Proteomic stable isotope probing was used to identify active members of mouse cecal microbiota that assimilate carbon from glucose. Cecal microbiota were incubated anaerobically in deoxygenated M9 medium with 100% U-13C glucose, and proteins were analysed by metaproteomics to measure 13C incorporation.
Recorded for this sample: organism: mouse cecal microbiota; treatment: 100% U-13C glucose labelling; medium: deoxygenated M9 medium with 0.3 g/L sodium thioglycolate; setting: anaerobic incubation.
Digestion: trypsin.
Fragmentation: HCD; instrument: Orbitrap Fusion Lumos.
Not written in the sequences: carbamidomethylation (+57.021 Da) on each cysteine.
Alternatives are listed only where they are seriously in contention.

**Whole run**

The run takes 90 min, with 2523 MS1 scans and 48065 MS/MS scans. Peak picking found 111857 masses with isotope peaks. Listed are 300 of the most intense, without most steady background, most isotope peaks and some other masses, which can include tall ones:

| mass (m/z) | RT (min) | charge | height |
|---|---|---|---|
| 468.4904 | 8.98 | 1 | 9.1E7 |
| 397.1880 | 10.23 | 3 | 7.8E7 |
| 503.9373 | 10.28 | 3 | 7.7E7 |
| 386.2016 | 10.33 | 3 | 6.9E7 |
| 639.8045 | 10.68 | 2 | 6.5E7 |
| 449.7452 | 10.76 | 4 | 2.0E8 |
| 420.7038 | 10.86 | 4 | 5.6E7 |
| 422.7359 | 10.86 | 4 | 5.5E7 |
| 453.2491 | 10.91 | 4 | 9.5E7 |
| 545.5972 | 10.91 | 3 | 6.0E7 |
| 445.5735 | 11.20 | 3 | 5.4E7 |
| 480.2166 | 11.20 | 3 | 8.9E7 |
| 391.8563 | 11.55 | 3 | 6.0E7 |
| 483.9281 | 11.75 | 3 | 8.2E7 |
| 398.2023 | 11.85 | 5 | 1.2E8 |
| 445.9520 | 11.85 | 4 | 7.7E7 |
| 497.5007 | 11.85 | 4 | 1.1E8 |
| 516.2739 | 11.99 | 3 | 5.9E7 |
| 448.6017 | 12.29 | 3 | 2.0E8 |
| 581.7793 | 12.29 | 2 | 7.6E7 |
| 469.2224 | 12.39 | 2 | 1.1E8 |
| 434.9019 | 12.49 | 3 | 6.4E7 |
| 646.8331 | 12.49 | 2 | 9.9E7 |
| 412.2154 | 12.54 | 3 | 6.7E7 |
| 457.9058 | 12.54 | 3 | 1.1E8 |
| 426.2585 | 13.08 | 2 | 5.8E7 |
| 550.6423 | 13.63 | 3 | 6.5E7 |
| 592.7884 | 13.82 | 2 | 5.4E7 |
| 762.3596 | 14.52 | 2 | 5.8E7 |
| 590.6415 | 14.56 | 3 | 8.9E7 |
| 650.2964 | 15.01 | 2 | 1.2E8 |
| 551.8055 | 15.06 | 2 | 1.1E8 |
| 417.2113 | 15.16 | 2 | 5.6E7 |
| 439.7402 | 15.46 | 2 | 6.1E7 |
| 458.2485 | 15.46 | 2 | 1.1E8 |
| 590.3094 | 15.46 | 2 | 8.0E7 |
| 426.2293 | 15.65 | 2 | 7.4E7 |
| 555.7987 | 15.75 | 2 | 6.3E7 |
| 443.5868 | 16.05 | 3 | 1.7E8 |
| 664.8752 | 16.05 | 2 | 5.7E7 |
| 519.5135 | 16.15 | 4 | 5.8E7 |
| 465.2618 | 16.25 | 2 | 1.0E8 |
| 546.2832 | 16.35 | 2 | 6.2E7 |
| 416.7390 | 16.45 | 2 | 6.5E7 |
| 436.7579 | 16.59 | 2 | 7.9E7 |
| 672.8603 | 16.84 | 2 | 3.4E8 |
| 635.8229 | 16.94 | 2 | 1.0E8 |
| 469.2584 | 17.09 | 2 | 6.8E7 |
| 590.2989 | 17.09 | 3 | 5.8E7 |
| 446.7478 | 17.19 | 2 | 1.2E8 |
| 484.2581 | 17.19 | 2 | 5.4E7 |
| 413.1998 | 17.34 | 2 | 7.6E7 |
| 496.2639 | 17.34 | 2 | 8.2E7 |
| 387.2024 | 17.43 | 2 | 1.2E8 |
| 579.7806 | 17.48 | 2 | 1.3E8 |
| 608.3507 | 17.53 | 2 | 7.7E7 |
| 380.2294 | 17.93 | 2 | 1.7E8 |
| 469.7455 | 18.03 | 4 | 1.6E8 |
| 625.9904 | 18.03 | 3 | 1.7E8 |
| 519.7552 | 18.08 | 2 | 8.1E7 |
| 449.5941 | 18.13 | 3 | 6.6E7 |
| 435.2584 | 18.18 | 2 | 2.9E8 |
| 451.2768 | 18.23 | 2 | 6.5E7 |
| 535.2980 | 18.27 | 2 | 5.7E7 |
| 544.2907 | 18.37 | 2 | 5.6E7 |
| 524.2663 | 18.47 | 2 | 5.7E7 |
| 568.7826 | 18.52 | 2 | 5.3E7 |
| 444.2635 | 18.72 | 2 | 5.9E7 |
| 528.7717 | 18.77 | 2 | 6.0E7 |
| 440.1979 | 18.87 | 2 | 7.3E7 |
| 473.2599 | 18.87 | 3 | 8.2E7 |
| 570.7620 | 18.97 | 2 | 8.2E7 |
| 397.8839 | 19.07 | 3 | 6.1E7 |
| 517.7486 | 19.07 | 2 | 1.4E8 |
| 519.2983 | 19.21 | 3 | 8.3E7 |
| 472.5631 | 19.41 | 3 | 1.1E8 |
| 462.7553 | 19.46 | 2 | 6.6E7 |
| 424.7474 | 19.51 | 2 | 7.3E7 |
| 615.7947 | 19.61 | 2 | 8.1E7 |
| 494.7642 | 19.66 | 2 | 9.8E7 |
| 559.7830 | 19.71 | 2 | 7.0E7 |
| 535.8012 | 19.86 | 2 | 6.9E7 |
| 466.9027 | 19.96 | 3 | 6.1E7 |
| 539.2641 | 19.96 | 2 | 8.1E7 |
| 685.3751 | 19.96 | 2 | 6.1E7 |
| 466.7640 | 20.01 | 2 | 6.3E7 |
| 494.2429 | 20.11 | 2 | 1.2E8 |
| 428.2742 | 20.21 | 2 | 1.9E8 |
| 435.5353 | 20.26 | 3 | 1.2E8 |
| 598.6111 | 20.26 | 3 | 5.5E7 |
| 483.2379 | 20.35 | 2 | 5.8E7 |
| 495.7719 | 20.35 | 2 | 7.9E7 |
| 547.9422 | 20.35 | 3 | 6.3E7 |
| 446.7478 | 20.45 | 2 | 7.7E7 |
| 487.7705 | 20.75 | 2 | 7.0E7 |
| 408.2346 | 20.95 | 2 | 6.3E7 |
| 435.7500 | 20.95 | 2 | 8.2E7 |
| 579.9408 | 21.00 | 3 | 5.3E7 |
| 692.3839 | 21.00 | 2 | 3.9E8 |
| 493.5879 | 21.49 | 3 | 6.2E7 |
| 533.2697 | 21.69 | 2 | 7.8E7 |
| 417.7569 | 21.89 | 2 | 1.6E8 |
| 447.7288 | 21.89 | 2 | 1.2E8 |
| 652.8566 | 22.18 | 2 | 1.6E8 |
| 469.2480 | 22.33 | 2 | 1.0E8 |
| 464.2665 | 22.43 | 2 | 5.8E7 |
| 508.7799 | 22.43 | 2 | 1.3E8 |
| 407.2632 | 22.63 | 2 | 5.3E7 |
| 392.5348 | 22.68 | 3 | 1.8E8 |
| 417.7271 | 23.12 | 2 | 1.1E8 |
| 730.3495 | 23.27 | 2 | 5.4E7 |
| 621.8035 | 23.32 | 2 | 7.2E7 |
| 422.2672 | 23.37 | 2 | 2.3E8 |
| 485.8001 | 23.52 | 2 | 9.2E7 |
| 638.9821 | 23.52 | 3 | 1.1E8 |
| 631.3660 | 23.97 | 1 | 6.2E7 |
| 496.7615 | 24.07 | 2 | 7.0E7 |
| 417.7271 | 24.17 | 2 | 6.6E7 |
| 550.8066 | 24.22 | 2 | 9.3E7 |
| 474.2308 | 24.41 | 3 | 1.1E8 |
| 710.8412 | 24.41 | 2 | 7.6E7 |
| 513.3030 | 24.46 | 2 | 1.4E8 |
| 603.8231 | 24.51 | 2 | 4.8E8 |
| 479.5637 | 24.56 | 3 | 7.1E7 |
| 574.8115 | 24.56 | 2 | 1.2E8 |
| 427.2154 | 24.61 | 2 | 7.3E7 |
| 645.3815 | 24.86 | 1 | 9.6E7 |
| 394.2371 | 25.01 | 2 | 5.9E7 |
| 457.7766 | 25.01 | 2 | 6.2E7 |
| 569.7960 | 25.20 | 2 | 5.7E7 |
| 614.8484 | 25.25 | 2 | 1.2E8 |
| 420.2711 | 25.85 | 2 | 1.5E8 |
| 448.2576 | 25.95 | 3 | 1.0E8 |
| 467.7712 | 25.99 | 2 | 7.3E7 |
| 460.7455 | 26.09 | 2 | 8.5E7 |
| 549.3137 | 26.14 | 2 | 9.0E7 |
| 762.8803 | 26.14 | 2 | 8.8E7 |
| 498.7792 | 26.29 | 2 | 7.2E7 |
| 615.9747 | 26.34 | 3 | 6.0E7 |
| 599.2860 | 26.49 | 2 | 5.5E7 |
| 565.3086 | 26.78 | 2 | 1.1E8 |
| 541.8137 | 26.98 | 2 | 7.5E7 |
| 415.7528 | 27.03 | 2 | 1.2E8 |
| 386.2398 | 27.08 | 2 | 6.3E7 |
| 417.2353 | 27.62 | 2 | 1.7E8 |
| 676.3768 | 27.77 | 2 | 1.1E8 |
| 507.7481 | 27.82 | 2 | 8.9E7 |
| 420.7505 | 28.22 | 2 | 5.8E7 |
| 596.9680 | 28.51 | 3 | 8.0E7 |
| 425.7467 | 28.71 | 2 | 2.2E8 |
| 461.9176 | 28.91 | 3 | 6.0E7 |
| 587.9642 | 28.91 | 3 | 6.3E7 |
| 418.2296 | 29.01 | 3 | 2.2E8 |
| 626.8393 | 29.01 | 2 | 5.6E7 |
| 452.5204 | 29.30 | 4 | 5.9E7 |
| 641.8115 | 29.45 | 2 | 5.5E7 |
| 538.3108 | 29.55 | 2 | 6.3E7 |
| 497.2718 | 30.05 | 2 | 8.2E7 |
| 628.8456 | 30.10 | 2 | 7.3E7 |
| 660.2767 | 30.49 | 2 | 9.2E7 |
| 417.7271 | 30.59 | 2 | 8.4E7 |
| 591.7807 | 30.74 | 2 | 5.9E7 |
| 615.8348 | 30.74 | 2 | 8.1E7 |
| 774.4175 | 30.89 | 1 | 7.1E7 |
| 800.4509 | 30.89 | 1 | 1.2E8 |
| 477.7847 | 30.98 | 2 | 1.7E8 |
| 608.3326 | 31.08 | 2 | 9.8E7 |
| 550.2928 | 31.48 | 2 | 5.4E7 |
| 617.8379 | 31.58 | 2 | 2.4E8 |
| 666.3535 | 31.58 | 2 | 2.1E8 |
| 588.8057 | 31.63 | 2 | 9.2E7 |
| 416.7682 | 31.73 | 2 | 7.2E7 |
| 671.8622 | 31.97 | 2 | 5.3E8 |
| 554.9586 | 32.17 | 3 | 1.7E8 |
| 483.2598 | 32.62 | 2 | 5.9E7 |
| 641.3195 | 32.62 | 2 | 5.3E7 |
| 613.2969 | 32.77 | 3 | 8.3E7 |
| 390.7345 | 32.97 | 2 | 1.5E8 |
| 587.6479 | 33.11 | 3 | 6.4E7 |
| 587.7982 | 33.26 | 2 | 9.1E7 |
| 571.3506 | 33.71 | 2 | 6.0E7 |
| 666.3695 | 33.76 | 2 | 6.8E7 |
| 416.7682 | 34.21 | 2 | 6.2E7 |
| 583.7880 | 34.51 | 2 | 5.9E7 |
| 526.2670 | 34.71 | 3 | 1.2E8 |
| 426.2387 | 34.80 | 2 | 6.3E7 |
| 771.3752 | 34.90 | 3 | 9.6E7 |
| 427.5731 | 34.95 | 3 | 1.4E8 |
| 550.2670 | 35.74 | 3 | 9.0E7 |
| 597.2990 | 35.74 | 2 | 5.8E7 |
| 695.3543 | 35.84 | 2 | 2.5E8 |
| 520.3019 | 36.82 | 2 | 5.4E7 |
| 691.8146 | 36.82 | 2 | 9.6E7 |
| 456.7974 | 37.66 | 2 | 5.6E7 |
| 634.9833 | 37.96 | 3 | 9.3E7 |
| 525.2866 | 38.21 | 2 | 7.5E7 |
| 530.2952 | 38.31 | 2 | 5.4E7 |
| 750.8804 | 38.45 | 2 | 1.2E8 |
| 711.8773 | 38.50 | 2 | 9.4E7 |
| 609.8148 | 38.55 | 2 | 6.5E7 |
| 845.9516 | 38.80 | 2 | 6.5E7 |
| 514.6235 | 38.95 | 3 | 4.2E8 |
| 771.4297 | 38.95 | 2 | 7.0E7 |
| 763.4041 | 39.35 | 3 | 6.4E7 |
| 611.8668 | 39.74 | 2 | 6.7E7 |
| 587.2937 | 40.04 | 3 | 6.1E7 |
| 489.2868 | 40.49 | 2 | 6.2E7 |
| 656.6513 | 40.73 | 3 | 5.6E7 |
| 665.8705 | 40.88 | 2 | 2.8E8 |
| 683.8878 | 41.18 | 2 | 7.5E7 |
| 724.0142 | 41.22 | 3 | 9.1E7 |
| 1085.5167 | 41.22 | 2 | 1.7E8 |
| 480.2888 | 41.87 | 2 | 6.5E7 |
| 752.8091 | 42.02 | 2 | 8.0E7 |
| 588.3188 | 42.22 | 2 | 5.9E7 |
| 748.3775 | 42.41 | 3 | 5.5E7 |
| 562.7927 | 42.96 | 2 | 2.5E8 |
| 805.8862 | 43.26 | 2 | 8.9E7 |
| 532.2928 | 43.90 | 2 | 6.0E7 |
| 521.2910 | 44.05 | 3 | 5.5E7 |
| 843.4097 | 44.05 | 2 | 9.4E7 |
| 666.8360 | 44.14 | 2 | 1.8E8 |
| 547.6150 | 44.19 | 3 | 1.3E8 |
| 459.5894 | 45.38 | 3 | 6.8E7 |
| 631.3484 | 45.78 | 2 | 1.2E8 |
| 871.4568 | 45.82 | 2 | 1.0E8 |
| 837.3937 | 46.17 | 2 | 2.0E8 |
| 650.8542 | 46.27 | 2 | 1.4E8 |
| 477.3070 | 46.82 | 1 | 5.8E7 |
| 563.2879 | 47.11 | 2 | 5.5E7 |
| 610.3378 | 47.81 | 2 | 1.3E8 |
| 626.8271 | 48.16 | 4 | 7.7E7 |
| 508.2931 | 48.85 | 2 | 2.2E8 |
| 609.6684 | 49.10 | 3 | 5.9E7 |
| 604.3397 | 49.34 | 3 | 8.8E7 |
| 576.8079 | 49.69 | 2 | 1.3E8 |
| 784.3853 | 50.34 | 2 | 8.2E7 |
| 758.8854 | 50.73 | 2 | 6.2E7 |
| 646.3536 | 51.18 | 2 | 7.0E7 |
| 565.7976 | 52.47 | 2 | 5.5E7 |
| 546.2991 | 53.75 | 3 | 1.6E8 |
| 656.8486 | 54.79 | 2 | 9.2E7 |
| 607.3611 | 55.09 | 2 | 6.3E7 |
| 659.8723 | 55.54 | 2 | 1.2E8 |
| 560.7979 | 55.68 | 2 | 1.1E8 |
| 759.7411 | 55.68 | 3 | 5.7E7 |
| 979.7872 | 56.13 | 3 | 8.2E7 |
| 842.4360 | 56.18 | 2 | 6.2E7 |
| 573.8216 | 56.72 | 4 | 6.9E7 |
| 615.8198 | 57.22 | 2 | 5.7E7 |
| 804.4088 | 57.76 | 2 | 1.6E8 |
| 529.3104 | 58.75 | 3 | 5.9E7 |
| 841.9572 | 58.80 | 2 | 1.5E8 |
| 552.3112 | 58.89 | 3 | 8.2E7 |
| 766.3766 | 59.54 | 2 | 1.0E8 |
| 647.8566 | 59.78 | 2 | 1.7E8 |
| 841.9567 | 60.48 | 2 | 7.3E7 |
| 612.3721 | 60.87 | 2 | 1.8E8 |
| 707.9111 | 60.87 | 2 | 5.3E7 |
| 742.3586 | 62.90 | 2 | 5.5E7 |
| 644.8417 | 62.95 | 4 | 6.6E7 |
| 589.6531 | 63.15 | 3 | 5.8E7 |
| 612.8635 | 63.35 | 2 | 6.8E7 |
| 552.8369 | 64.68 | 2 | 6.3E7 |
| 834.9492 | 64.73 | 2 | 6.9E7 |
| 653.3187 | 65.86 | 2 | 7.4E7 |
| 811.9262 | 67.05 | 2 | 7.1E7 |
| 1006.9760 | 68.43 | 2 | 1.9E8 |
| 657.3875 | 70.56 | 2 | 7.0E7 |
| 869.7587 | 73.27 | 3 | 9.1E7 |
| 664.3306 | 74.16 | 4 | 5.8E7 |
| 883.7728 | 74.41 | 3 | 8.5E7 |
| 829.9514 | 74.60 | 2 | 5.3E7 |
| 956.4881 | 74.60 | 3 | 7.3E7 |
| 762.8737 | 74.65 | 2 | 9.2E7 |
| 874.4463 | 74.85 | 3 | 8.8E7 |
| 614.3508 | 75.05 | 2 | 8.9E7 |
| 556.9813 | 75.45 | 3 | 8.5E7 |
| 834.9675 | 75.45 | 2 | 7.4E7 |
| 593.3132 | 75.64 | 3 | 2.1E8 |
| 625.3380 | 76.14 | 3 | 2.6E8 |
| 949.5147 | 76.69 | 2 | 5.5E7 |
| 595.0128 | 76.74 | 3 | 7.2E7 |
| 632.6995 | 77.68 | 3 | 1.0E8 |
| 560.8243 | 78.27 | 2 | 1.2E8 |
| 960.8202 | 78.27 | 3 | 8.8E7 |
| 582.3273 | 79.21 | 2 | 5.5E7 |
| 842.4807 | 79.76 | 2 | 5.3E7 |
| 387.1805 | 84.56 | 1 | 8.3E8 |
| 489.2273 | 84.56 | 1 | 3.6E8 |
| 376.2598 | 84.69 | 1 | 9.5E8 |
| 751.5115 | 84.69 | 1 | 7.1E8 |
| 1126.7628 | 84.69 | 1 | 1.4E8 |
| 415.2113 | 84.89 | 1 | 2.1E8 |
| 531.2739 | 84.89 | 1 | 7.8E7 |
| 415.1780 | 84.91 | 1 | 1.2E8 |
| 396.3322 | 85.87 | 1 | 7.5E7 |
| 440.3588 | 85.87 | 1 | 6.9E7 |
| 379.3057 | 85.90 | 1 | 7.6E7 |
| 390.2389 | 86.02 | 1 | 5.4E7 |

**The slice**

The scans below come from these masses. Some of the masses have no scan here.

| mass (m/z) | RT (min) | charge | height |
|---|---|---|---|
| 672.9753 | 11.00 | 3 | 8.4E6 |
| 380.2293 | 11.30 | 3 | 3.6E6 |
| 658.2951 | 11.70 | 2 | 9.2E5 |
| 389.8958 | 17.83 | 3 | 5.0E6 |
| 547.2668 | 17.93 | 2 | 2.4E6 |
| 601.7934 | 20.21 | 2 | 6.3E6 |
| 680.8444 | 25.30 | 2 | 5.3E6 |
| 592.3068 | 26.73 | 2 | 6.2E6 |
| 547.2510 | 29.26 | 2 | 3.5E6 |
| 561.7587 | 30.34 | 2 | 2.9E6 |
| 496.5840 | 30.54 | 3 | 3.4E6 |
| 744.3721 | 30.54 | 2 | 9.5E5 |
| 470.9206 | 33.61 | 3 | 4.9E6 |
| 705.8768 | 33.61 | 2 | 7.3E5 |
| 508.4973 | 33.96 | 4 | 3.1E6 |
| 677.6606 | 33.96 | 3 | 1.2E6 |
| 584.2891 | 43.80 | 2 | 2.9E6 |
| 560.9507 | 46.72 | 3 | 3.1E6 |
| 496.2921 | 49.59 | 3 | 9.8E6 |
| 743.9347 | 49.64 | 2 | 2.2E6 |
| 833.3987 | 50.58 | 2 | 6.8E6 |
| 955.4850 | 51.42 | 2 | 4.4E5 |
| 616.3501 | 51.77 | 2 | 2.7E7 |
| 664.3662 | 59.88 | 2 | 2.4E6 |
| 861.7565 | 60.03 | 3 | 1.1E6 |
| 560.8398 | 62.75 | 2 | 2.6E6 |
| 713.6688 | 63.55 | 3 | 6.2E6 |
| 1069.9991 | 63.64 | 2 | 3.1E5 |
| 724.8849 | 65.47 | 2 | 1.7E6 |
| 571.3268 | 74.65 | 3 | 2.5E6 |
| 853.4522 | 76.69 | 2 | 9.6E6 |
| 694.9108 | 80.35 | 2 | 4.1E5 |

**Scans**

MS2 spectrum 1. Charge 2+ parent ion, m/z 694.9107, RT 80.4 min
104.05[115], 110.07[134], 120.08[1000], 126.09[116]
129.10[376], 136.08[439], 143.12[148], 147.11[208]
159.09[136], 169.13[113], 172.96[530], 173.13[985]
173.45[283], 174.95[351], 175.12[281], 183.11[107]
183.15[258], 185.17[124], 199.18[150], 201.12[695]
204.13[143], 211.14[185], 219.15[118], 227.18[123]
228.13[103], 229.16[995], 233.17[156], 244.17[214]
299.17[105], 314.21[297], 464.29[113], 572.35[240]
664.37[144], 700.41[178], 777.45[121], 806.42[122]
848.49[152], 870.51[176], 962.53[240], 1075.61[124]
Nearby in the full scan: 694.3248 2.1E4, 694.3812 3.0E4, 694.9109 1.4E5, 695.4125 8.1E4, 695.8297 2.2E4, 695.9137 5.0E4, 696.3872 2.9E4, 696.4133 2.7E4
Best hit: TVLLNAIAEFLGK, probability 0.99
Annotation:
120.08 → imm. F
173.13 → a2
201.12 → b2
129.10 → y1-H2O
314.21 → b3
962.53 → y9
147.11 → y1
848.49 → y8
199.18 → int LL-CO
664.37 → y6
204.13 → y2
1075.61 → y10
227.18 → int LL
777.45 → y7
464.29 → y4
183.11 → b2-H2O
299.17 → int LNA
228.13 → int LN

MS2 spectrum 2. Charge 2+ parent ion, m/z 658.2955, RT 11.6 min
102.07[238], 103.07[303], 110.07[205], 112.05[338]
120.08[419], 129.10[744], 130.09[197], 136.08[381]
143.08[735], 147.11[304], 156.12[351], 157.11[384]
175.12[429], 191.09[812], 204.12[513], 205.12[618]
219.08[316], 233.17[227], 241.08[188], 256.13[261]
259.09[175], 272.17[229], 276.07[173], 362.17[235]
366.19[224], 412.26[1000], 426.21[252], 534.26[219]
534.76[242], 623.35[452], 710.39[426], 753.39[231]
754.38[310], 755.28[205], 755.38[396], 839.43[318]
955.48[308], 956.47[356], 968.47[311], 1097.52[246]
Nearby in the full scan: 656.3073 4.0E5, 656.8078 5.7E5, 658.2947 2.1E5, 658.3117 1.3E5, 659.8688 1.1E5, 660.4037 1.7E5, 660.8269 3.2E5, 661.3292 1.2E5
Best hit: SMEEESPNPPAK, probability 0.99
Annotation:
412.26 → y4
191.09 → a2
129.10 → y1-H2O
623.35 → y6
710.39 → y7
839.43 → y8
219.08 → b2
968.47 → y9
147.11 → y1
1097.52 → y10
130.09 → y1-NH3

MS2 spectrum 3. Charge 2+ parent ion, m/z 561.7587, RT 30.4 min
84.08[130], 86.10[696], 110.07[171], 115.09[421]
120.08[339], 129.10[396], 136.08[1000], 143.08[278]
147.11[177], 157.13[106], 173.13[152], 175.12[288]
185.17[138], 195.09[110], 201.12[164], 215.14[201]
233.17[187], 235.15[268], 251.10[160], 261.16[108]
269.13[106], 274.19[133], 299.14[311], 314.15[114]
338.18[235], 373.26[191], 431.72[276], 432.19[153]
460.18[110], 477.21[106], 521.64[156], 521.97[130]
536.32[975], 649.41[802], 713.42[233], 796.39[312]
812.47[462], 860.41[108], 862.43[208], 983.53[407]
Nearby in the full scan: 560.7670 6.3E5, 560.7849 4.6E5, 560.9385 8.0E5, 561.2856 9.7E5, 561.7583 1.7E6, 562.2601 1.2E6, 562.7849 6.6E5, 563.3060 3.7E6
Best hit: YYTLDEYR, probability 0.90
Annotation:
136.08 → imm. Y
86.10 → imm. L/I
796.39 → y6
299.14 → a2
175.12 → y1
338.18 → y2

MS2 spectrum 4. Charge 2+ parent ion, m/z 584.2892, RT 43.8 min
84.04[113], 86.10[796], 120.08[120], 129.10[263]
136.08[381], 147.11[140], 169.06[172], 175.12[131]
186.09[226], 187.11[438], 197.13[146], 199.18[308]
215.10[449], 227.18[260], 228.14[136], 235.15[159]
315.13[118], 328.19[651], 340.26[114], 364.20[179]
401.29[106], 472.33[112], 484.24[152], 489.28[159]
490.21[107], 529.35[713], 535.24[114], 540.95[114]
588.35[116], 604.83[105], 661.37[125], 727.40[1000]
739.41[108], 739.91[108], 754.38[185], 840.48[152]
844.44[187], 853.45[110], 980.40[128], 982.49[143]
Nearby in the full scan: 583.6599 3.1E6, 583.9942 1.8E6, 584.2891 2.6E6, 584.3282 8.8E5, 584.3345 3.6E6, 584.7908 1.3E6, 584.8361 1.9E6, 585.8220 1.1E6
Best hit: GQEVMESFLK, probability 0.90
Annotation:
86.10 → imm. L/I
129.10 → y1-H2O
186.09 → b2
754.38 → y6
169.06 → b2-NH3
982.49 → y8
147.11 → y1
120.08 → imm. F
315.13 → b3
84.04 → imm. E-H2O
853.45 → y7

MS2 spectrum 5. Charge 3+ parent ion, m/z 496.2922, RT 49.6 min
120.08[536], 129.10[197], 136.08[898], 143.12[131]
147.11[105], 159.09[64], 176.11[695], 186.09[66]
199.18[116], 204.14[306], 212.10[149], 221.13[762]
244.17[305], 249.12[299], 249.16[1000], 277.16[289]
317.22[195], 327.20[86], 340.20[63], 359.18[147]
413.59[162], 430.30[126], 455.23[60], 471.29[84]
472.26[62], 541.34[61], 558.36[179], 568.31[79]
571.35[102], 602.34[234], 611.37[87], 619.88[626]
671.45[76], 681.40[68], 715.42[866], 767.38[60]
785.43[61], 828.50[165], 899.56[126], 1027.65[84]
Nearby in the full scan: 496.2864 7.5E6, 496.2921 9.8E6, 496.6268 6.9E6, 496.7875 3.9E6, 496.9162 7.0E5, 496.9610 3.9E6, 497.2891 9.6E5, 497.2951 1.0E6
Best hit: FTPNKDLIQIIGK, probability 0.99
Annotation:
221.13 → a2
619.88 → y11^2
120.08 → imm. F
204.14 → y2
249.12 → b2
129.10 → y1-H2O
317.22 → y3
558.36 → y5
413.59 → y11^3
430.30 → y4
899.56 → y8
147.11 → y1
571.35 → y10^2
611.37 → y11-NH3^2
1027.65 → y9
568.31 → int PNKDL
671.45 → y6
681.40 → int PNKDLI
340.20 → int PNK
541.34 → y5-NH3
455.23 → int PNKD
Probable co-eluting peptide: YLLMNLPK [z=2] - y2 244.17, b2 277.16, y4 471.29, y5 602.34, y6 715.42, y7 828.50

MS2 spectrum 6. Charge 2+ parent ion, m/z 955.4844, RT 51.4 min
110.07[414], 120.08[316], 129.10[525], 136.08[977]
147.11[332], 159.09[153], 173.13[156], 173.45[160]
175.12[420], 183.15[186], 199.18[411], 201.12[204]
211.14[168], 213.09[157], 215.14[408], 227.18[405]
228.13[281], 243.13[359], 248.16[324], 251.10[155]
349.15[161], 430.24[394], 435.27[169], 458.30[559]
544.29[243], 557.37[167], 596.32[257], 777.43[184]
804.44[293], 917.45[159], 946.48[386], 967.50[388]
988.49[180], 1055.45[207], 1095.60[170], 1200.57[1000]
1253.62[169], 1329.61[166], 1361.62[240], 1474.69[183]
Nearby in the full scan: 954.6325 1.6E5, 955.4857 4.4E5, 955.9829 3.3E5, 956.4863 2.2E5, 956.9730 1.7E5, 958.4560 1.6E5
Best hit: LIAHLNDILNNDEVCR isolated at M+1, probability 0.80; or something unlisted, probability 0.20
Annotation:
175.12 → y1
110.07 → imm. H
199.18 → a2
227.18 → b2
946.48 → p-NH3^2
1361.62 → y11
777.43 → b7
1474.69 → y12
435.27 → b4

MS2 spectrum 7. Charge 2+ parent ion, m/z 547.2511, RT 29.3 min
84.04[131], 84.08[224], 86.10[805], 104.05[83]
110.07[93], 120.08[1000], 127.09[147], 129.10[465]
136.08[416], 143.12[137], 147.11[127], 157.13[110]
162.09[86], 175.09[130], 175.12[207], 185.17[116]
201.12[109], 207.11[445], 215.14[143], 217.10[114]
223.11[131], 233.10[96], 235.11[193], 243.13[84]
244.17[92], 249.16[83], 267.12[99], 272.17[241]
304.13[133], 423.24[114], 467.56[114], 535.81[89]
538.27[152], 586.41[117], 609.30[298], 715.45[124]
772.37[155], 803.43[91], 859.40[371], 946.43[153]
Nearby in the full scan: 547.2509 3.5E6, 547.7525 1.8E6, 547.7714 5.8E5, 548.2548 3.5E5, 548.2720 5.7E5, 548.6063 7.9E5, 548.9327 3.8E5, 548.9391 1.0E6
Best hit: FSSYADTFR, probability 0.99
Annotation:
120.08 → imm. F
207.11 → a2
136.08 → imm. Y
859.40 → y7
609.30 → y5
175.12 → y1
235.11 → b2
772.37 → y6
946.43 → y8
538.27 → y4
304.13 → b3-H2O
423.24 → y3
217.10 → b2-H2O

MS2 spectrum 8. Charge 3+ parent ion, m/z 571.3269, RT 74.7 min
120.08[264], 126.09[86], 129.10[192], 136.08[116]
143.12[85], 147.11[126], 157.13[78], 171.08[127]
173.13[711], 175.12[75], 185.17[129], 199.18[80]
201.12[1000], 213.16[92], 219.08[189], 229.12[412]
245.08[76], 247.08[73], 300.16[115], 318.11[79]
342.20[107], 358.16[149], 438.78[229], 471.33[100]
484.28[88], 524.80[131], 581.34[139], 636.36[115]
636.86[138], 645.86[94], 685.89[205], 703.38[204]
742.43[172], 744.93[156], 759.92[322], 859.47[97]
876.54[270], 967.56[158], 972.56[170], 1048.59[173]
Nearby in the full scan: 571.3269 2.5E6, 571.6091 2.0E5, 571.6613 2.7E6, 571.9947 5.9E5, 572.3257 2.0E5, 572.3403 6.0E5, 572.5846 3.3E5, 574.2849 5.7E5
Best hit: DLIVEAVLEQMPVKK, probability 0.99
Annotation:
201.12 → a2
229.12 → b2
685.89 → y12^2
129.10 → y1-H2O
742.43 → y13^2
972.56 → y8
636.86 → y11^2 M+1
147.11 → y1
636.36 → y11^2
300.16 → int VEA
342.20 → b3
471.33 → y4
859.47 → y7

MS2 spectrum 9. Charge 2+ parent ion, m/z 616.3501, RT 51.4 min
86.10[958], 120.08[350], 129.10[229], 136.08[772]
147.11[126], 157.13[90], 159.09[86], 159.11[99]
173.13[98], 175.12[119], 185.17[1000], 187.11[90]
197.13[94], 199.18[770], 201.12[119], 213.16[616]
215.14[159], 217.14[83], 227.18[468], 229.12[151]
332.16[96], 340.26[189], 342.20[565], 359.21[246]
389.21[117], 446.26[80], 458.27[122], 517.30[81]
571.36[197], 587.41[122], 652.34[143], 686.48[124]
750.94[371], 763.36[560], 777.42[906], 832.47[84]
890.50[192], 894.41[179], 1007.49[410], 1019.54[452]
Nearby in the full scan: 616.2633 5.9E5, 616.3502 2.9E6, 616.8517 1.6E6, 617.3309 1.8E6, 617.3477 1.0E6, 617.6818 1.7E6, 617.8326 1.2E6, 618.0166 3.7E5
Best hit: IVELPYAGELK, probability 0.99
Annotation:
185.17 → a2
86.10 → imm. L/I
777.42 → y7
136.08 → imm. Y
213.16 → b2
342.20 → b3
1019.54 → y9
129.10 → y1-H2O
890.50 → y8
229.12 → int VE
147.11 → y1
201.12 → int VE-CO
389.21 → y7^2
332.16 → int PYA
517.30 → y5
446.26 → y4

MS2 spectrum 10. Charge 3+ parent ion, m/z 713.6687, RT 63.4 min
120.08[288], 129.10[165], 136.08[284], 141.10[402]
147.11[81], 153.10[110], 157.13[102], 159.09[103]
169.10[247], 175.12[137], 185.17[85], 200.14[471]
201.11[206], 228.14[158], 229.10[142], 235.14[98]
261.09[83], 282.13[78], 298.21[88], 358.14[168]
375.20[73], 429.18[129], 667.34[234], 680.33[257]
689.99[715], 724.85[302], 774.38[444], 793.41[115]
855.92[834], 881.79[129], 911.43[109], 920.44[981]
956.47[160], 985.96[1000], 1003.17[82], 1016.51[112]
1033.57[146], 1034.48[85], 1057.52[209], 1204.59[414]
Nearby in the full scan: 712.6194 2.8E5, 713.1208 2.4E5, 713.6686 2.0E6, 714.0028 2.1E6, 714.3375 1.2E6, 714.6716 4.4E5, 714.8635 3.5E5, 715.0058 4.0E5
Best hit: APMEYVDEFLQNQENRR, probability 0.99
Annotation:
985.96 → y15^2
920.44 → y14^2
855.92 → y13^2
689.99 → y16^3
774.38 → y12^2
141.10 → a2
724.85 → y11^2
120.08 → imm. F
136.08 → imm. Y
169.10 → b2
667.34 → y10^2
201.11 → int PM-CO
358.14 → int PME
229.10 → int PM
175.12 → y1
429.18 → b4
911.43 → y14-H2O^2
1034.48 → y16^2
261.09 → int ME
282.13 → b3-H2O

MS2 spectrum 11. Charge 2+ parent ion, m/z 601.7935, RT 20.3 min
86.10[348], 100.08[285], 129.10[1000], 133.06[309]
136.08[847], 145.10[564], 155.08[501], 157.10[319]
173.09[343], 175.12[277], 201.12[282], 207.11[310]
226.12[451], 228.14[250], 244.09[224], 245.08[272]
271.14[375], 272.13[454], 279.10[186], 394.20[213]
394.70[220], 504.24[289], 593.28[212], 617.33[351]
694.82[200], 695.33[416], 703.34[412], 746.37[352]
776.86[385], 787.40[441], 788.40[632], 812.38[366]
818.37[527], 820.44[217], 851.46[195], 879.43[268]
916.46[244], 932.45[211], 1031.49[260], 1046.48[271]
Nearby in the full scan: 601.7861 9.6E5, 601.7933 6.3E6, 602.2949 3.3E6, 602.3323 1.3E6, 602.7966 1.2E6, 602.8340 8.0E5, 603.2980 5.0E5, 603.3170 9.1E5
Best hit: VGNWELKNEN, probability 0.99
Annotation:
129.10 → a2
271.14 → b3
746.37 → y6
617.33 → y5
86.10 → imm. L/I
157.10 → b2
133.06 → y1
504.24 → y4
245.08 → y2-NH3
244.09 → y2-H2O
593.28 → p-NH3^2
932.45 → y7

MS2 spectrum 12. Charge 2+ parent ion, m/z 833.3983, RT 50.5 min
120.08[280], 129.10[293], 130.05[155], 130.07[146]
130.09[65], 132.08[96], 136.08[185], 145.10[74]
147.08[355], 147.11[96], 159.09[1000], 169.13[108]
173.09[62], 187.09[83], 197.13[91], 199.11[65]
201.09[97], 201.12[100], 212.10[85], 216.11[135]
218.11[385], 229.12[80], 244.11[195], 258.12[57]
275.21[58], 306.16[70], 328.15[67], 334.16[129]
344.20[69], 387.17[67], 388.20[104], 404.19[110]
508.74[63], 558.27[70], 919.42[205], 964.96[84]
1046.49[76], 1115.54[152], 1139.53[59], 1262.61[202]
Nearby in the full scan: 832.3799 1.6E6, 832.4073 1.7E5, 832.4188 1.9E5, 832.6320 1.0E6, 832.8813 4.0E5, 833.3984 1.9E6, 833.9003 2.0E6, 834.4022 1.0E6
Best hit: TPEYKGDGAPVFWAQ, probability 0.99
Annotation:
159.09 → imm. W
218.11 → y2
147.08 → y1
120.08 → imm. F
919.42 → b9
1262.61 → b12
136.08 → imm. Y
130.05 → y1-NH3
1115.54 → b11
334.16 → int FW
404.19 → y3
169.13 → int PV-CO
201.09 → y2-NH3
197.13 → int PV
558.27 → b11^2
306.16 → int FW-CO
344.20 → int PVF
328.15 → b3
387.17 → y3-NH3
199.11 → b2
508.74 → b10^2
258.12 → int WA

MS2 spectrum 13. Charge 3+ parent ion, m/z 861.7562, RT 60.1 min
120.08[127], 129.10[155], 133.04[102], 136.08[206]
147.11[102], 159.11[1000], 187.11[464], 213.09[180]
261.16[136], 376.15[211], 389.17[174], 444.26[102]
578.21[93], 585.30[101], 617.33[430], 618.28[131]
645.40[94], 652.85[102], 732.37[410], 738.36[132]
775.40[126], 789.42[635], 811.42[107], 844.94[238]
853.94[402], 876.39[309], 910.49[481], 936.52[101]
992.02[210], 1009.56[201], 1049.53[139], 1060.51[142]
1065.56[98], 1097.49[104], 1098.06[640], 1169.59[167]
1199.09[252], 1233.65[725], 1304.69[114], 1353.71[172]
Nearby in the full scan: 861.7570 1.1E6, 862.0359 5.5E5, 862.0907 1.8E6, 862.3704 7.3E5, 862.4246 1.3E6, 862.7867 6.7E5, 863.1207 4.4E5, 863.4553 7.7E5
Best hit: SVSDPDYIEPLDINHLETTPATR, probability 0.90
Annotation:
159.11 → a2
1098.06 → y19^2
789.42 → y14^2
910.49 → y16^2
187.11 → b2
853.94 → y15^2
1199.09 → y21^2
844.94 → y15-H2O^2
376.15 → int PDY
992.02 → y17^2
136.08 → imm. Y
213.09 → int DP
389.17 → b4
1049.53 → y18^2
618.28 → int PDYIE
775.40 → y7
444.26 → y4

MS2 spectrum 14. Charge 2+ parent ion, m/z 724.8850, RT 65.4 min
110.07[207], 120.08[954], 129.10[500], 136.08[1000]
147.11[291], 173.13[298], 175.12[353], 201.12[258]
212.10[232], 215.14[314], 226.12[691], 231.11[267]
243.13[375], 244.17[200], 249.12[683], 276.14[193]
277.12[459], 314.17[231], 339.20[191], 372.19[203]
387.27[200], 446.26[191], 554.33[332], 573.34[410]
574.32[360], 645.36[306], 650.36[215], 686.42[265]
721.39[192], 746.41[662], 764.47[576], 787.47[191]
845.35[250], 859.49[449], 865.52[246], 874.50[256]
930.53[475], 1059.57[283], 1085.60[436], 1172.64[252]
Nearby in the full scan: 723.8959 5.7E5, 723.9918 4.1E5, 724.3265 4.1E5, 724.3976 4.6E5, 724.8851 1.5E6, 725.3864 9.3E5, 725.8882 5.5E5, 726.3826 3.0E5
Best hit: EFLEALTAGAGLEK, probability 0.99
Annotation:
120.08 → imm. F
249.12 → a2
746.41 → y8
129.10 → y1-H2O
930.53 → y10
277.12 → b2
859.49 → y9
243.13 → int LE
574.32 → y6
215.14 → int LT
645.36 → y7
147.11 → y1
1059.57 → y11
314.17 → int LEA
372.19 → b3-H2O
446.26 → y4

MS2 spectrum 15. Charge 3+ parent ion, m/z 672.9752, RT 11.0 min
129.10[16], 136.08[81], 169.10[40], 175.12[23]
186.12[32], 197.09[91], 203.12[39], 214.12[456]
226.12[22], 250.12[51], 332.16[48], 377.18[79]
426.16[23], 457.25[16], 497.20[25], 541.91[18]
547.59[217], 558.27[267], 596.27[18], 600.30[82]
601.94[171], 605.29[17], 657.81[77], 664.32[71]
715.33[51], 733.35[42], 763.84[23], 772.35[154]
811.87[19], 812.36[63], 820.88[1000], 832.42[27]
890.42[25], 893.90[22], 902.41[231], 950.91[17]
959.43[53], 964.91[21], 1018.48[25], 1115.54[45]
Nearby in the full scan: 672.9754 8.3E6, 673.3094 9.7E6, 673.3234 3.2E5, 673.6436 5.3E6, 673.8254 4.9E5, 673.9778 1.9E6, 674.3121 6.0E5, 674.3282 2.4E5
Best hit: VNYPNDDNASGERQPANR, probability 0.99
Annotation:
820.88 → y15^2
214.12 → b2
902.41 → y16^2
547.59 → y15^3
601.94 → y16^3
772.35 → y14^2
197.09 → b2-NH3
600.30 → y11^2
136.08 → imm. Y
377.18 → b3
657.81 → y12^2
812.36 → y15-NH3^2
959.43 → y17^2
715.33 → y13^2
169.10 → int PA
186.12 → a2
175.12 → y1
763.84 → y14-NH3^2
893.90 → y16-NH3^2
226.12 → int QP
811.87 → y15-H2O^2
950.91 → y17-NH3^2
457.25 → y4

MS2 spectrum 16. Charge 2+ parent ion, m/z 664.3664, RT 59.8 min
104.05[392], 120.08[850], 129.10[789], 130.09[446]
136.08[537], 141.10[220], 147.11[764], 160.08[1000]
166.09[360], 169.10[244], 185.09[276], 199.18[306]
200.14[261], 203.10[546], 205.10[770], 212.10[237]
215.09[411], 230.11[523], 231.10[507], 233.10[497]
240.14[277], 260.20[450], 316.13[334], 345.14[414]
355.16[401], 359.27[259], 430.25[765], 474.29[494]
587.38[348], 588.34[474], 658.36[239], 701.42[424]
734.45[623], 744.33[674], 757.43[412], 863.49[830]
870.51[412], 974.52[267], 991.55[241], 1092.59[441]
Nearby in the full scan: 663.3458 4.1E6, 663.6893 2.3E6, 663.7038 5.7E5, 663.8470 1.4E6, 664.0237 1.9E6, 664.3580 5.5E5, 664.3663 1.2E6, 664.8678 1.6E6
Best hit: TENLLVVEPWK, probability 0.99
Annotation:
129.10 → y1-H2O
430.25 → y3
147.11 → y1
203.10 → a2
231.10 → b2
130.09 → y1-NH3
345.14 → b3
757.43 → y6
870.51 → y7
658.36 → y5

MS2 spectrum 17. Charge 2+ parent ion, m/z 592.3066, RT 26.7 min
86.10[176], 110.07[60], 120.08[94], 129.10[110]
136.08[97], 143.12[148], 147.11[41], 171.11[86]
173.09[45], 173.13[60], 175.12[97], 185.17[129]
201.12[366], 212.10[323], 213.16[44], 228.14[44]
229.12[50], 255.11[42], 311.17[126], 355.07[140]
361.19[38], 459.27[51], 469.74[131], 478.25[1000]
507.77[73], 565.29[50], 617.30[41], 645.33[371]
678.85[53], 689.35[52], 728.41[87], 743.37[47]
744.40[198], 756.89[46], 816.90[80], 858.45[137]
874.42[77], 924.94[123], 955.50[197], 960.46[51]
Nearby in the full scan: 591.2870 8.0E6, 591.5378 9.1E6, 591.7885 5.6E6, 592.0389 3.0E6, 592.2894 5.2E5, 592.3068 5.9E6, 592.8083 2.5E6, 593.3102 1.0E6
Best hit: DIPNVGENAVR, probability 0.99
Annotation:
478.25 → y9^2
645.33 → y6
201.12 → a2
212.10 → int PN
744.40 → y7
955.50 → y9
86.10 → imm. L/I
143.12 → int AV-CO
858.45 → y8
469.74 → y9-NH3^2
311.17 → int PNV
175.12 → y1
171.11 → int AV
459.27 → y4
229.12 → b2

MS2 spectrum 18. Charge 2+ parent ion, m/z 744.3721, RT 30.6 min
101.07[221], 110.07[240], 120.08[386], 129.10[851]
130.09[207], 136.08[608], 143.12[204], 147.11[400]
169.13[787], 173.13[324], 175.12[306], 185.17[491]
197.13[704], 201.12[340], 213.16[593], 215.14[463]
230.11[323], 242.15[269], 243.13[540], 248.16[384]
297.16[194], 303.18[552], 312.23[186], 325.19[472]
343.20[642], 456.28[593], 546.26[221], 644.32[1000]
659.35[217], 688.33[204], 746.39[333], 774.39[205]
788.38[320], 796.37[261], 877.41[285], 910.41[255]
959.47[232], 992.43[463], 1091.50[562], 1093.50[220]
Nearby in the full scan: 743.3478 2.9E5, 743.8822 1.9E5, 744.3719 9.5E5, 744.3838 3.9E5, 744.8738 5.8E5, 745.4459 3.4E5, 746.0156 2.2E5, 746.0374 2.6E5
Best hit: LSPVVDTHDFETK, probability 0.99
Annotation:
644.32 → y11^2
129.10 → y1-H2O
1091.50 → y9
992.43 → y8
147.11 → y1
120.08 → imm. F
248.16 → y2
201.12 → b2
173.13 → a2
877.41 → y7
110.07 → imm. H
546.26 → y9^2
130.09 → y1-NH3

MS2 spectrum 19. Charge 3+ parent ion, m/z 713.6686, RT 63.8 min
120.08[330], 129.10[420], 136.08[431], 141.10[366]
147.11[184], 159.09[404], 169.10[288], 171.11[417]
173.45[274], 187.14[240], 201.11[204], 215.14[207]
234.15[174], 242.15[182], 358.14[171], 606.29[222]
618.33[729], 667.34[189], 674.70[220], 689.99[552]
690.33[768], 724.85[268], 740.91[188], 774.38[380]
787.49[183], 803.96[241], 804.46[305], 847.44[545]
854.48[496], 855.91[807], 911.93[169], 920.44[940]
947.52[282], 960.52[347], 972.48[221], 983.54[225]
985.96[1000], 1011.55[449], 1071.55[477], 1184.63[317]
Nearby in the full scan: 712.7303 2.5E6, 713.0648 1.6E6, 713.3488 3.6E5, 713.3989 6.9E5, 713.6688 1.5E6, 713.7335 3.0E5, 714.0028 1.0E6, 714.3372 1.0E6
Same precursor as scan 10 and at about the same time. The peaks in common include scan 10's b2, y10^2, y11^2, y12^2, y13^2, y14^2, y15^2 and y16^3.
Best hit: APMEYVDEFLQNQENRR, probability 0.90
Annotation:
985.96 → y15^2
920.44 → y14^2
855.91 → y13^2
690.33 → y16^3 M+1
689.99 → y16^3
136.08 → imm. Y
774.38 → y12^2
141.10 → a2
120.08 → imm. F
169.10 → b2
724.85 → y11^2
667.34 → y10^2
358.14 → int PME

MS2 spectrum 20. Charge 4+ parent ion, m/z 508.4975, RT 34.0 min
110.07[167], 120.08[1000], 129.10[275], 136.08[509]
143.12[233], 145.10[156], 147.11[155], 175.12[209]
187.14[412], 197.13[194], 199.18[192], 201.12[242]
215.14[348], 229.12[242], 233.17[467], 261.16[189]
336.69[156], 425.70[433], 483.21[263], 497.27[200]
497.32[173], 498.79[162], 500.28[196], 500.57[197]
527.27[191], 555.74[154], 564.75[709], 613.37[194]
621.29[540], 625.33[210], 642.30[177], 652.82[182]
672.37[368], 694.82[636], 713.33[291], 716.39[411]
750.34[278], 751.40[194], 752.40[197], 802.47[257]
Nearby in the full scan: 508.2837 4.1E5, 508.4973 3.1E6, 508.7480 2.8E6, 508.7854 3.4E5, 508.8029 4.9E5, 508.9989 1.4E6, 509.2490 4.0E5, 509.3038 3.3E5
Best hit: QTLTAQFLYDHADNHTR, probability 0.99
Annotation:
120.08 → imm. F
564.75 → y9^2
694.82 → y11^2
621.29 → y10^2
136.08 → imm. Y
233.17 → int FL-CO
425.70 → y7^2
187.14 → int TL-CO
215.14 → int TL
713.33 → y6
750.34 → y12-NH3^2
483.21 → y8^2
625.33 → b6-H2O
175.12 → y1
497.27 → b5-H2O
197.13 → int TL-H2O
527.27 → y4
261.16 → int FL
642.30 → y5
110.07 → imm. H
555.74 → y9-H2O^2

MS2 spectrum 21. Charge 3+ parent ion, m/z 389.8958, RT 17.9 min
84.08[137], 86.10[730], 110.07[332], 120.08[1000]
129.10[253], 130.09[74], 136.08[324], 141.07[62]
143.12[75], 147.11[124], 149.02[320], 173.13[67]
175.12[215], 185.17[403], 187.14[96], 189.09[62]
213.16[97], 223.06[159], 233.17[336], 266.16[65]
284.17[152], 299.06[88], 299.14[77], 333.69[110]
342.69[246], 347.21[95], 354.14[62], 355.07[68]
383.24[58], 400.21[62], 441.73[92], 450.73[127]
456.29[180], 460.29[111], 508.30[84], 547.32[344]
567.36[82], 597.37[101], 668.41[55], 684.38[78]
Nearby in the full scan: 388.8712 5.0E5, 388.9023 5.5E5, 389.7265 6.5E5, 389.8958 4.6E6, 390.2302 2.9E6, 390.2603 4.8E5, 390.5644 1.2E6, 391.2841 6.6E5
Best hit: LVADTATLVHK, probability 0.99
Annotation:
86.10 → imm. L/I
185.17 → a2
110.07 → imm. H
129.10 → y1-H2O
284.17 → y2
84.08 → imm. K-NH3
147.11 → y1
597.37 → y5
213.16 → b2
130.09 → y1-NH3
266.16 → y2-H2O
383.24 → y3
668.41 → y6

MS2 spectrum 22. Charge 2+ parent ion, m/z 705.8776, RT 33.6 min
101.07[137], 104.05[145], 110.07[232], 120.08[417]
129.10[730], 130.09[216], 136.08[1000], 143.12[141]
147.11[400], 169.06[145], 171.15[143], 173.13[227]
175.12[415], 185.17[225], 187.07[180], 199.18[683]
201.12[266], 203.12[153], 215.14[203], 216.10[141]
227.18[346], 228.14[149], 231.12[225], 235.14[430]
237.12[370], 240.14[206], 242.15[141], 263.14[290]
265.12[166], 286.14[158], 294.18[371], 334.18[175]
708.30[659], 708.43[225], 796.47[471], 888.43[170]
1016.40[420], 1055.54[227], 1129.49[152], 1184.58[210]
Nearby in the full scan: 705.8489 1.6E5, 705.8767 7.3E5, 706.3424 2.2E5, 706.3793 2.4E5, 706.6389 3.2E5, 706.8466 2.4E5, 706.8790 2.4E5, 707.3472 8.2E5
Best hit: ILESEEVHDLVK, probability 0.90
Annotation:
129.10 → y1-H2O
199.18 → a2
147.11 → y1
227.18 → b2
110.07 → imm. H
1055.54 → y9
130.09 → y1-NH3
1184.58 → y10

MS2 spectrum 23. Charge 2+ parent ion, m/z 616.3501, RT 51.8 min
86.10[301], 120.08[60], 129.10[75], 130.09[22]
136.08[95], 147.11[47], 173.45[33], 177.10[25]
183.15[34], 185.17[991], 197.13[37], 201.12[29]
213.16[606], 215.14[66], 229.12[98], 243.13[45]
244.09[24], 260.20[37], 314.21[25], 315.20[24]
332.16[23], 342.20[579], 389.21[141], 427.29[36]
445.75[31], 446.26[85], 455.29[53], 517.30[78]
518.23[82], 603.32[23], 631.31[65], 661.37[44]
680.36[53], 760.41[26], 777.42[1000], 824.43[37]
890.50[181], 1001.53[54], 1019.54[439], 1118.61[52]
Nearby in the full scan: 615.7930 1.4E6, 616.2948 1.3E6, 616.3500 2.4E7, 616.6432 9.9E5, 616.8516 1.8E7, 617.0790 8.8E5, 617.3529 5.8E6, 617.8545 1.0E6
Same precursor as scan 9 and at about the same time. Shared peaks include scan 9's b3, y1, y4, y5, y7, y7^2, y8 and y9.
Best hit: IVELPYAGELK, probability 0.99
Annotation:
777.42 → y7
185.17 → a2
213.16 → b2
342.20 → b3
1019.54 → y9
86.10 → imm. L/I
890.50 → y8
389.21 → y7^2
229.12 → int VE
136.08 → imm. Y
446.26 → y4
518.23 → int PYAGE
517.30 → y5
129.10 → y1-H2O
215.14 → int EL-CO
631.31 → int PYAGEL
1001.53 → y9-H2O
680.36 → y6
455.29 → b4
1118.61 → y10
147.11 → y1
243.13 → int EL
260.20 → y2
427.29 → a4
445.75 → y8^2
201.12 → int VE-CO
314.21 → a3
332.16 → int PYA
130.09 → y1-NH3

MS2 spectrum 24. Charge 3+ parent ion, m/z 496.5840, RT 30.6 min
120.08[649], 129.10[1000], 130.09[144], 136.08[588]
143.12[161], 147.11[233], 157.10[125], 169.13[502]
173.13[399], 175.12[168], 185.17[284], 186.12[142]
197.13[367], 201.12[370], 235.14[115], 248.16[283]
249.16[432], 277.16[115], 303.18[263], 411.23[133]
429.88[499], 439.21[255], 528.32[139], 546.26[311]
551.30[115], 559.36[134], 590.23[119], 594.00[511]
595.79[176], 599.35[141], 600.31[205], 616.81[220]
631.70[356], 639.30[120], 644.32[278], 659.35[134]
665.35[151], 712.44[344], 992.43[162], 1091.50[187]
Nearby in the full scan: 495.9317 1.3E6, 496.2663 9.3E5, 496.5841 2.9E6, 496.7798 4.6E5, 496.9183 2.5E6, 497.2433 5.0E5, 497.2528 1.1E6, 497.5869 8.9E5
The same neutral mass as scan 18, at another charge and at about the same time. The peaks in common include scan 18's b2, y1, y2, y8, y9, y9^2 and y11^2.
Best hit: LSPVVDTHDFETK, probability 0.99
Annotation:
129.10 → y1-H2O
120.08 → imm. F
429.88 → y11^3
173.13 → a2
201.12 → b2
546.26 → y9^2
248.16 → y2
644.32 → y11^2
439.21 → y7^2
147.11 → y1
1091.50 → y9
595.79 → y10^2
992.43 → y8
130.09 → y1-NH3
411.23 → int PVVD
639.30 → y5

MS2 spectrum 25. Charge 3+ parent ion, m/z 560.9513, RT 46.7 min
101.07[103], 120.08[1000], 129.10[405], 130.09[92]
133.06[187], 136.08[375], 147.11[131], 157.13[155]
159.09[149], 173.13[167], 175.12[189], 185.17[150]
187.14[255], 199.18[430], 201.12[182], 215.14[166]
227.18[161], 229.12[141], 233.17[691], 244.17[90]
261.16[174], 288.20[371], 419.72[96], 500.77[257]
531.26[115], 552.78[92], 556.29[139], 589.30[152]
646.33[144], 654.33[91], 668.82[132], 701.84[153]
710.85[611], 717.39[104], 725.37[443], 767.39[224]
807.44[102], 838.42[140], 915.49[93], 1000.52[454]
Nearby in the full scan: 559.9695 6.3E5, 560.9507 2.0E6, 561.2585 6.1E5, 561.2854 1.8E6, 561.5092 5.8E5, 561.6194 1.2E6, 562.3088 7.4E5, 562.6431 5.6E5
Best hit: FLEYQPWKGDIER, probability 0.99
Annotation:
120.08 → imm. F
233.17 → a2
710.85 → y11^2
1000.52 → y8
136.08 → imm. Y
500.77 → y8^2
767.39 → y12^2
175.12 → y1
201.12 → int DI-CO
261.16 → b2
701.84 → y11-H2O^2
589.30 → y5
159.09 → imm. W
646.33 → y10^2
229.12 → int DI
556.29 → y9-NH3^2
717.39 → y6
101.07 → imm. Q

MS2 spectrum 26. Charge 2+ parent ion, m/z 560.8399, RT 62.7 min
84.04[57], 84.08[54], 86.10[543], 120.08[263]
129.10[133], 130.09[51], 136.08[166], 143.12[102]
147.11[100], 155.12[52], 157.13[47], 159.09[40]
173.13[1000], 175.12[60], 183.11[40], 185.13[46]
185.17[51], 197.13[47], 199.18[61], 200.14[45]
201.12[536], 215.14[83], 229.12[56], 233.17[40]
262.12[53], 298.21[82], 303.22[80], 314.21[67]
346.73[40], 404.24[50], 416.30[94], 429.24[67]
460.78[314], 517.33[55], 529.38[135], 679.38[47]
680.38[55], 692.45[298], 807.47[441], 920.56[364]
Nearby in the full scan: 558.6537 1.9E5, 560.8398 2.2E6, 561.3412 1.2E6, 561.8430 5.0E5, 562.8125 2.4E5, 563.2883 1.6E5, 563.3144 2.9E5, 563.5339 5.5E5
Best hit: SLLDYLIRK, probability 0.99
Annotation:
173.13 → a2
86.10 → imm. L/I
201.12 → b2
807.47 → y6
920.56 → y7
460.78 → y7^2
692.45 → y5
136.08 → imm. Y
529.38 → y4
129.10 → y1-H2O
147.11 → y1
416.30 → y3
303.22 → y2
314.21 → b3
429.24 → b4
229.12 → int LD
517.33 → y8^2
84.08 → imm. K-NH3
130.09 → y1-NH3
404.24 → y6^2
183.11 → b2-H2O
346.73 → y5^2

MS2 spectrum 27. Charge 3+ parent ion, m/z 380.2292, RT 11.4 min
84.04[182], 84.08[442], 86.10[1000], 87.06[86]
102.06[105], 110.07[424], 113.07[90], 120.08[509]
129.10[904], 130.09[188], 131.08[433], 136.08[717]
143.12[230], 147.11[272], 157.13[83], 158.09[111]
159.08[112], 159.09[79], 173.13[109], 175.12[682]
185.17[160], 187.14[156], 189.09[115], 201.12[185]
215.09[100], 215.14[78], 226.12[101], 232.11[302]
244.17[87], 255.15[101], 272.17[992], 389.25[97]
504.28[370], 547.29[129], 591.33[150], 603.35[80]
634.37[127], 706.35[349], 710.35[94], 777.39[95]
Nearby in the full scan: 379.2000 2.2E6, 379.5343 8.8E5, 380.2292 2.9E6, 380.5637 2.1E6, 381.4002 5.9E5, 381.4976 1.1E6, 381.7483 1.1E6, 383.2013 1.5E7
Best hit: VAVFHVNKPK, probability 0.35; or something unlisted, probability 0.65
Annotation:
129.10 → y1-H2O
120.08 → imm. F
84.08 → imm. K-NH3
110.07 → imm. H
147.11 → y1
143.12 → a2
130.09 → y1-NH3
244.17 → y2
87.06 → imm. N

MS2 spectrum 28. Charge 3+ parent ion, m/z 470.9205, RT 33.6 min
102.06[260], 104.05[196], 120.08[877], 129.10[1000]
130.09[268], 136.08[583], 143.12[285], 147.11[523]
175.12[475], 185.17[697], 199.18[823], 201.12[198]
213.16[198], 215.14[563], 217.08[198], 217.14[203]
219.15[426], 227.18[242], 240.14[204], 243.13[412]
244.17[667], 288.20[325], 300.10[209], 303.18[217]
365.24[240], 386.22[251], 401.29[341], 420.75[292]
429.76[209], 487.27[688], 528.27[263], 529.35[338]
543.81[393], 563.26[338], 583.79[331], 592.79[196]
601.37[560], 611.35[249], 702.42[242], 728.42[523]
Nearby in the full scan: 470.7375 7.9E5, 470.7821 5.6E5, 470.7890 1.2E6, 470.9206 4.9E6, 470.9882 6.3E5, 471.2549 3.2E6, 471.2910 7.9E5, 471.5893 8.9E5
Best hit: ILESEEVHDLVK, probability 0.90
Annotation:
129.10 → y1-H2O
199.18 → a2
147.11 → y1
583.79 → y10-H2O^2
130.09 → y1-NH3
528.27 → y9^2
102.06 → imm. E
611.35 → y5
227.18 → b2
592.79 → y10^2

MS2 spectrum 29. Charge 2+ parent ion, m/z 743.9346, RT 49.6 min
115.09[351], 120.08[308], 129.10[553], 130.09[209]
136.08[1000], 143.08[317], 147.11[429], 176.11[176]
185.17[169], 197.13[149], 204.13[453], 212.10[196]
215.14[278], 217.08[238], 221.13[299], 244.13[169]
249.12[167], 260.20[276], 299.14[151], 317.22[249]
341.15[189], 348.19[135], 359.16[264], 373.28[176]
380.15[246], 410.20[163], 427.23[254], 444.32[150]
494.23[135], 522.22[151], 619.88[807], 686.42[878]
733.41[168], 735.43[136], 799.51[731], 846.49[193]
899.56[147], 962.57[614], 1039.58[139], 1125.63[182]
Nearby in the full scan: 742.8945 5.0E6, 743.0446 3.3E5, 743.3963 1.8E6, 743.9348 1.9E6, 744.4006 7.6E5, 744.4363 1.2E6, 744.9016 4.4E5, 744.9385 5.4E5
Same neutral mass as scan 5, at another charge and at about the same time. Shared peaks include that scan's b2, y1, y2, y3, y8 and y11^2.
Best hit: FTPNKDLIQIIGK, probability 0.90
Annotation:
619.88 → y11^2
129.10 → y1-H2O
204.13 → y2
147.11 → y1
120.08 → imm. F
221.13 → a2
317.22 → y3
130.09 → y1-NH3
249.12 → b2
899.56 → y8
735.43 → p-NH3^2
Probable co-eluting peptide: AATDYYLGNAAIIK [z=2] - b2 143.08, b3 244.13, y2 260.20, b4 359.16, y3 373.28, y4 444.32, b5 522.22, y7 686.42, y8 799.51, y9 962.57, y10 1125.63

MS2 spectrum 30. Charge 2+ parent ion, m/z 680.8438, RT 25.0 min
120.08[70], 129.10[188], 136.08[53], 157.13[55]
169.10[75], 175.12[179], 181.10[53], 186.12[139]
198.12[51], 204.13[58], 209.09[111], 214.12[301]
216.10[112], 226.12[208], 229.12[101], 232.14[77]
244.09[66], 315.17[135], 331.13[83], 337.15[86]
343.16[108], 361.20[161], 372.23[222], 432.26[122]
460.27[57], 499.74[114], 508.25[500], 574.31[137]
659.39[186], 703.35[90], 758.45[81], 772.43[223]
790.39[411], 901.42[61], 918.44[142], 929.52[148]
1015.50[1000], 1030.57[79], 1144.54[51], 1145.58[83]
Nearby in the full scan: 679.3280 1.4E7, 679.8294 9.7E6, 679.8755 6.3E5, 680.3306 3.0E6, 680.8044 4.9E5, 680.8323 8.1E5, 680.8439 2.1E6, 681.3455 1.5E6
Best hit: TNDTGNVNLSIGR, probability 0.99
Annotation:
659.39 → y6
175.12 → y1
929.52 → y9
432.26 → y4
216.10 → b2
331.13 → b3
758.45 → y7
1030.57 → y10
232.14 → y2
Probable co-eluting peptide: GGVEPQSENVWR [z=2] - b3 214.12, b4 343.16, y2 361.20, y3 460.27, y4 574.31, y5 703.35, y6 790.39, y7 918.44, y8 1015.50, y9 1144.54

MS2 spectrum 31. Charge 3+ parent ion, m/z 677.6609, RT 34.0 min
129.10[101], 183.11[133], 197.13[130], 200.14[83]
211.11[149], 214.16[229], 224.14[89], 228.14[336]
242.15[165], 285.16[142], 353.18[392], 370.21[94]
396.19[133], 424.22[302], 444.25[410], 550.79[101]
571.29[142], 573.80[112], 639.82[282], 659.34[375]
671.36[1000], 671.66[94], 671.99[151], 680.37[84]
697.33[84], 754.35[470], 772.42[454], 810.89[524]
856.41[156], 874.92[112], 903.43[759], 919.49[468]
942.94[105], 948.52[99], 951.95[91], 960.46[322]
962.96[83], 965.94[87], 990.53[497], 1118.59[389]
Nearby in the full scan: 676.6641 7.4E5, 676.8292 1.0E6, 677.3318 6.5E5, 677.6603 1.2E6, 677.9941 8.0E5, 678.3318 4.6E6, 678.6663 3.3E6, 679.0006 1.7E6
Best hit: QTLTAQFLYDHADNHTR, probability 0.60; or something unlisted, probability 0.40
Annotation:
444.25 → b4
671.99 → p-NH3^3
942.94 → y16-H2O^2
671.66 → p-H2O^3
951.95 → y16^2

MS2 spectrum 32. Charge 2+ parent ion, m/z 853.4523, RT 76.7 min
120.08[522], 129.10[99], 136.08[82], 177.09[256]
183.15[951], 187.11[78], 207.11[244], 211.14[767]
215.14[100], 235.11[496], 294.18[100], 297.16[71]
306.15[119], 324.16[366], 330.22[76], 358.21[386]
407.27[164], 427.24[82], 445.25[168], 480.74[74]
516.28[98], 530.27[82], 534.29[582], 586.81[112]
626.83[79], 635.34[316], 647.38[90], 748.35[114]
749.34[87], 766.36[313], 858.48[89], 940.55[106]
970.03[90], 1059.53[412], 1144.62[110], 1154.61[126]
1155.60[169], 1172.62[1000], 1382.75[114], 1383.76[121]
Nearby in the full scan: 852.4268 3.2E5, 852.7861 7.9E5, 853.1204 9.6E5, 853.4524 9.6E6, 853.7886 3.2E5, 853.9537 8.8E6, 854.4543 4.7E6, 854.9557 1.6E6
Best hit: KGSMFNTPPVLPIFSA, probability 0.90
Annotation:
1172.62 → b11
183.15 → int LP-CO
211.14 → int LP
534.29 → y5
120.08 → imm. F
235.11 → int FS
1059.53 → b10
358.21 → int PIF
324.16 → y3
635.34 → b12^2
766.36 → b7
177.09 → y2
207.11 → int FS-CO
1155.60 → b11-NH3
445.25 → int PIFS
407.27 → int PPVL
1154.61 → b11-H2O
1383.76 → b13 M+1
306.15 → y3-H2O
748.35 → b7-H2O
1382.75 → b13
586.81 → b11^2
1144.62 → a11
940.55 → y9
294.18 → int PPV
516.28 → y5-H2O
647.38 → y6
530.27 → b10^2
626.83 → b12-NH3^2
480.74 → b9^2

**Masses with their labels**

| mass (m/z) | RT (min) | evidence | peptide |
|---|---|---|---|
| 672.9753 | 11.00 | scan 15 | VNYPNDDNASGERQPANR |
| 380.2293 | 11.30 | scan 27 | VAVFHVNKPK (only a guess) |
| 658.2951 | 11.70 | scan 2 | SMEEESPNPPAK |
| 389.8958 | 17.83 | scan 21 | LVADTATLVHK |
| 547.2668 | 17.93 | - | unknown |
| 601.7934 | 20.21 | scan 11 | VGNWELKNEN |
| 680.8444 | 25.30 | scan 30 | TNDTGNVNLSIGR |
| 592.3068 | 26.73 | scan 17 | DIPNVGENAVR |
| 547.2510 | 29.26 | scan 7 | FSSYADTFR |
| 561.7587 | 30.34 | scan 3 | YYTLDEYR |
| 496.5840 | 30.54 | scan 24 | LSPVVDTHDFETK |
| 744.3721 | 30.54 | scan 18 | LSPVVDTHDFETK |
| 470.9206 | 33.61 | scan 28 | ILESEEVHDLVK |
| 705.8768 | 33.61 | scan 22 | ILESEEVHDLVK |
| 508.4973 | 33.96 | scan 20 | QTLTAQFLYDHADNHTR |
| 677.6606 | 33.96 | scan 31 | QTLTAQFLYDHADNHTR (uncertain) |
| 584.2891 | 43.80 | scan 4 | GQEVMESFLK |
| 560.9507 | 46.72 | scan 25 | FLEYQPWKGDIER |
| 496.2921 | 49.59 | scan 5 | FTPNKDLIQIIGK |
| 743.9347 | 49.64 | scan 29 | FTPNKDLIQIIGK |
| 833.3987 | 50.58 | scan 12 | TPEYKGDGAPVFWAQ |
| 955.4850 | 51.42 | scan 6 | LIAHLNDILNNDEVCR isolated at M+1 (uncertain) |
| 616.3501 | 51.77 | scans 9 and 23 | IVELPYAGELK |
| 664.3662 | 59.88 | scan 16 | TENLLVVEPWK |
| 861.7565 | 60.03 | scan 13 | SVSDPDYIEPLDINHLETTPATR |
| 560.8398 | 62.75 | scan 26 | SLLDYLIRK |
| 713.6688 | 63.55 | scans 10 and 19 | APMEYVDEFLQNQENRR |
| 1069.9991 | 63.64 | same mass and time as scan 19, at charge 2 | APMEYVDEFLQNQENRR |
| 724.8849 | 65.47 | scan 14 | EFLEALTAGAGLEK |
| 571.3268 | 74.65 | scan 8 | DLIVEAVLEQMPVKK |
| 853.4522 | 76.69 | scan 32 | KGSMFNTPPVLPIFSA |
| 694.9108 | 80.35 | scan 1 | TVLLNAIAEFLGK |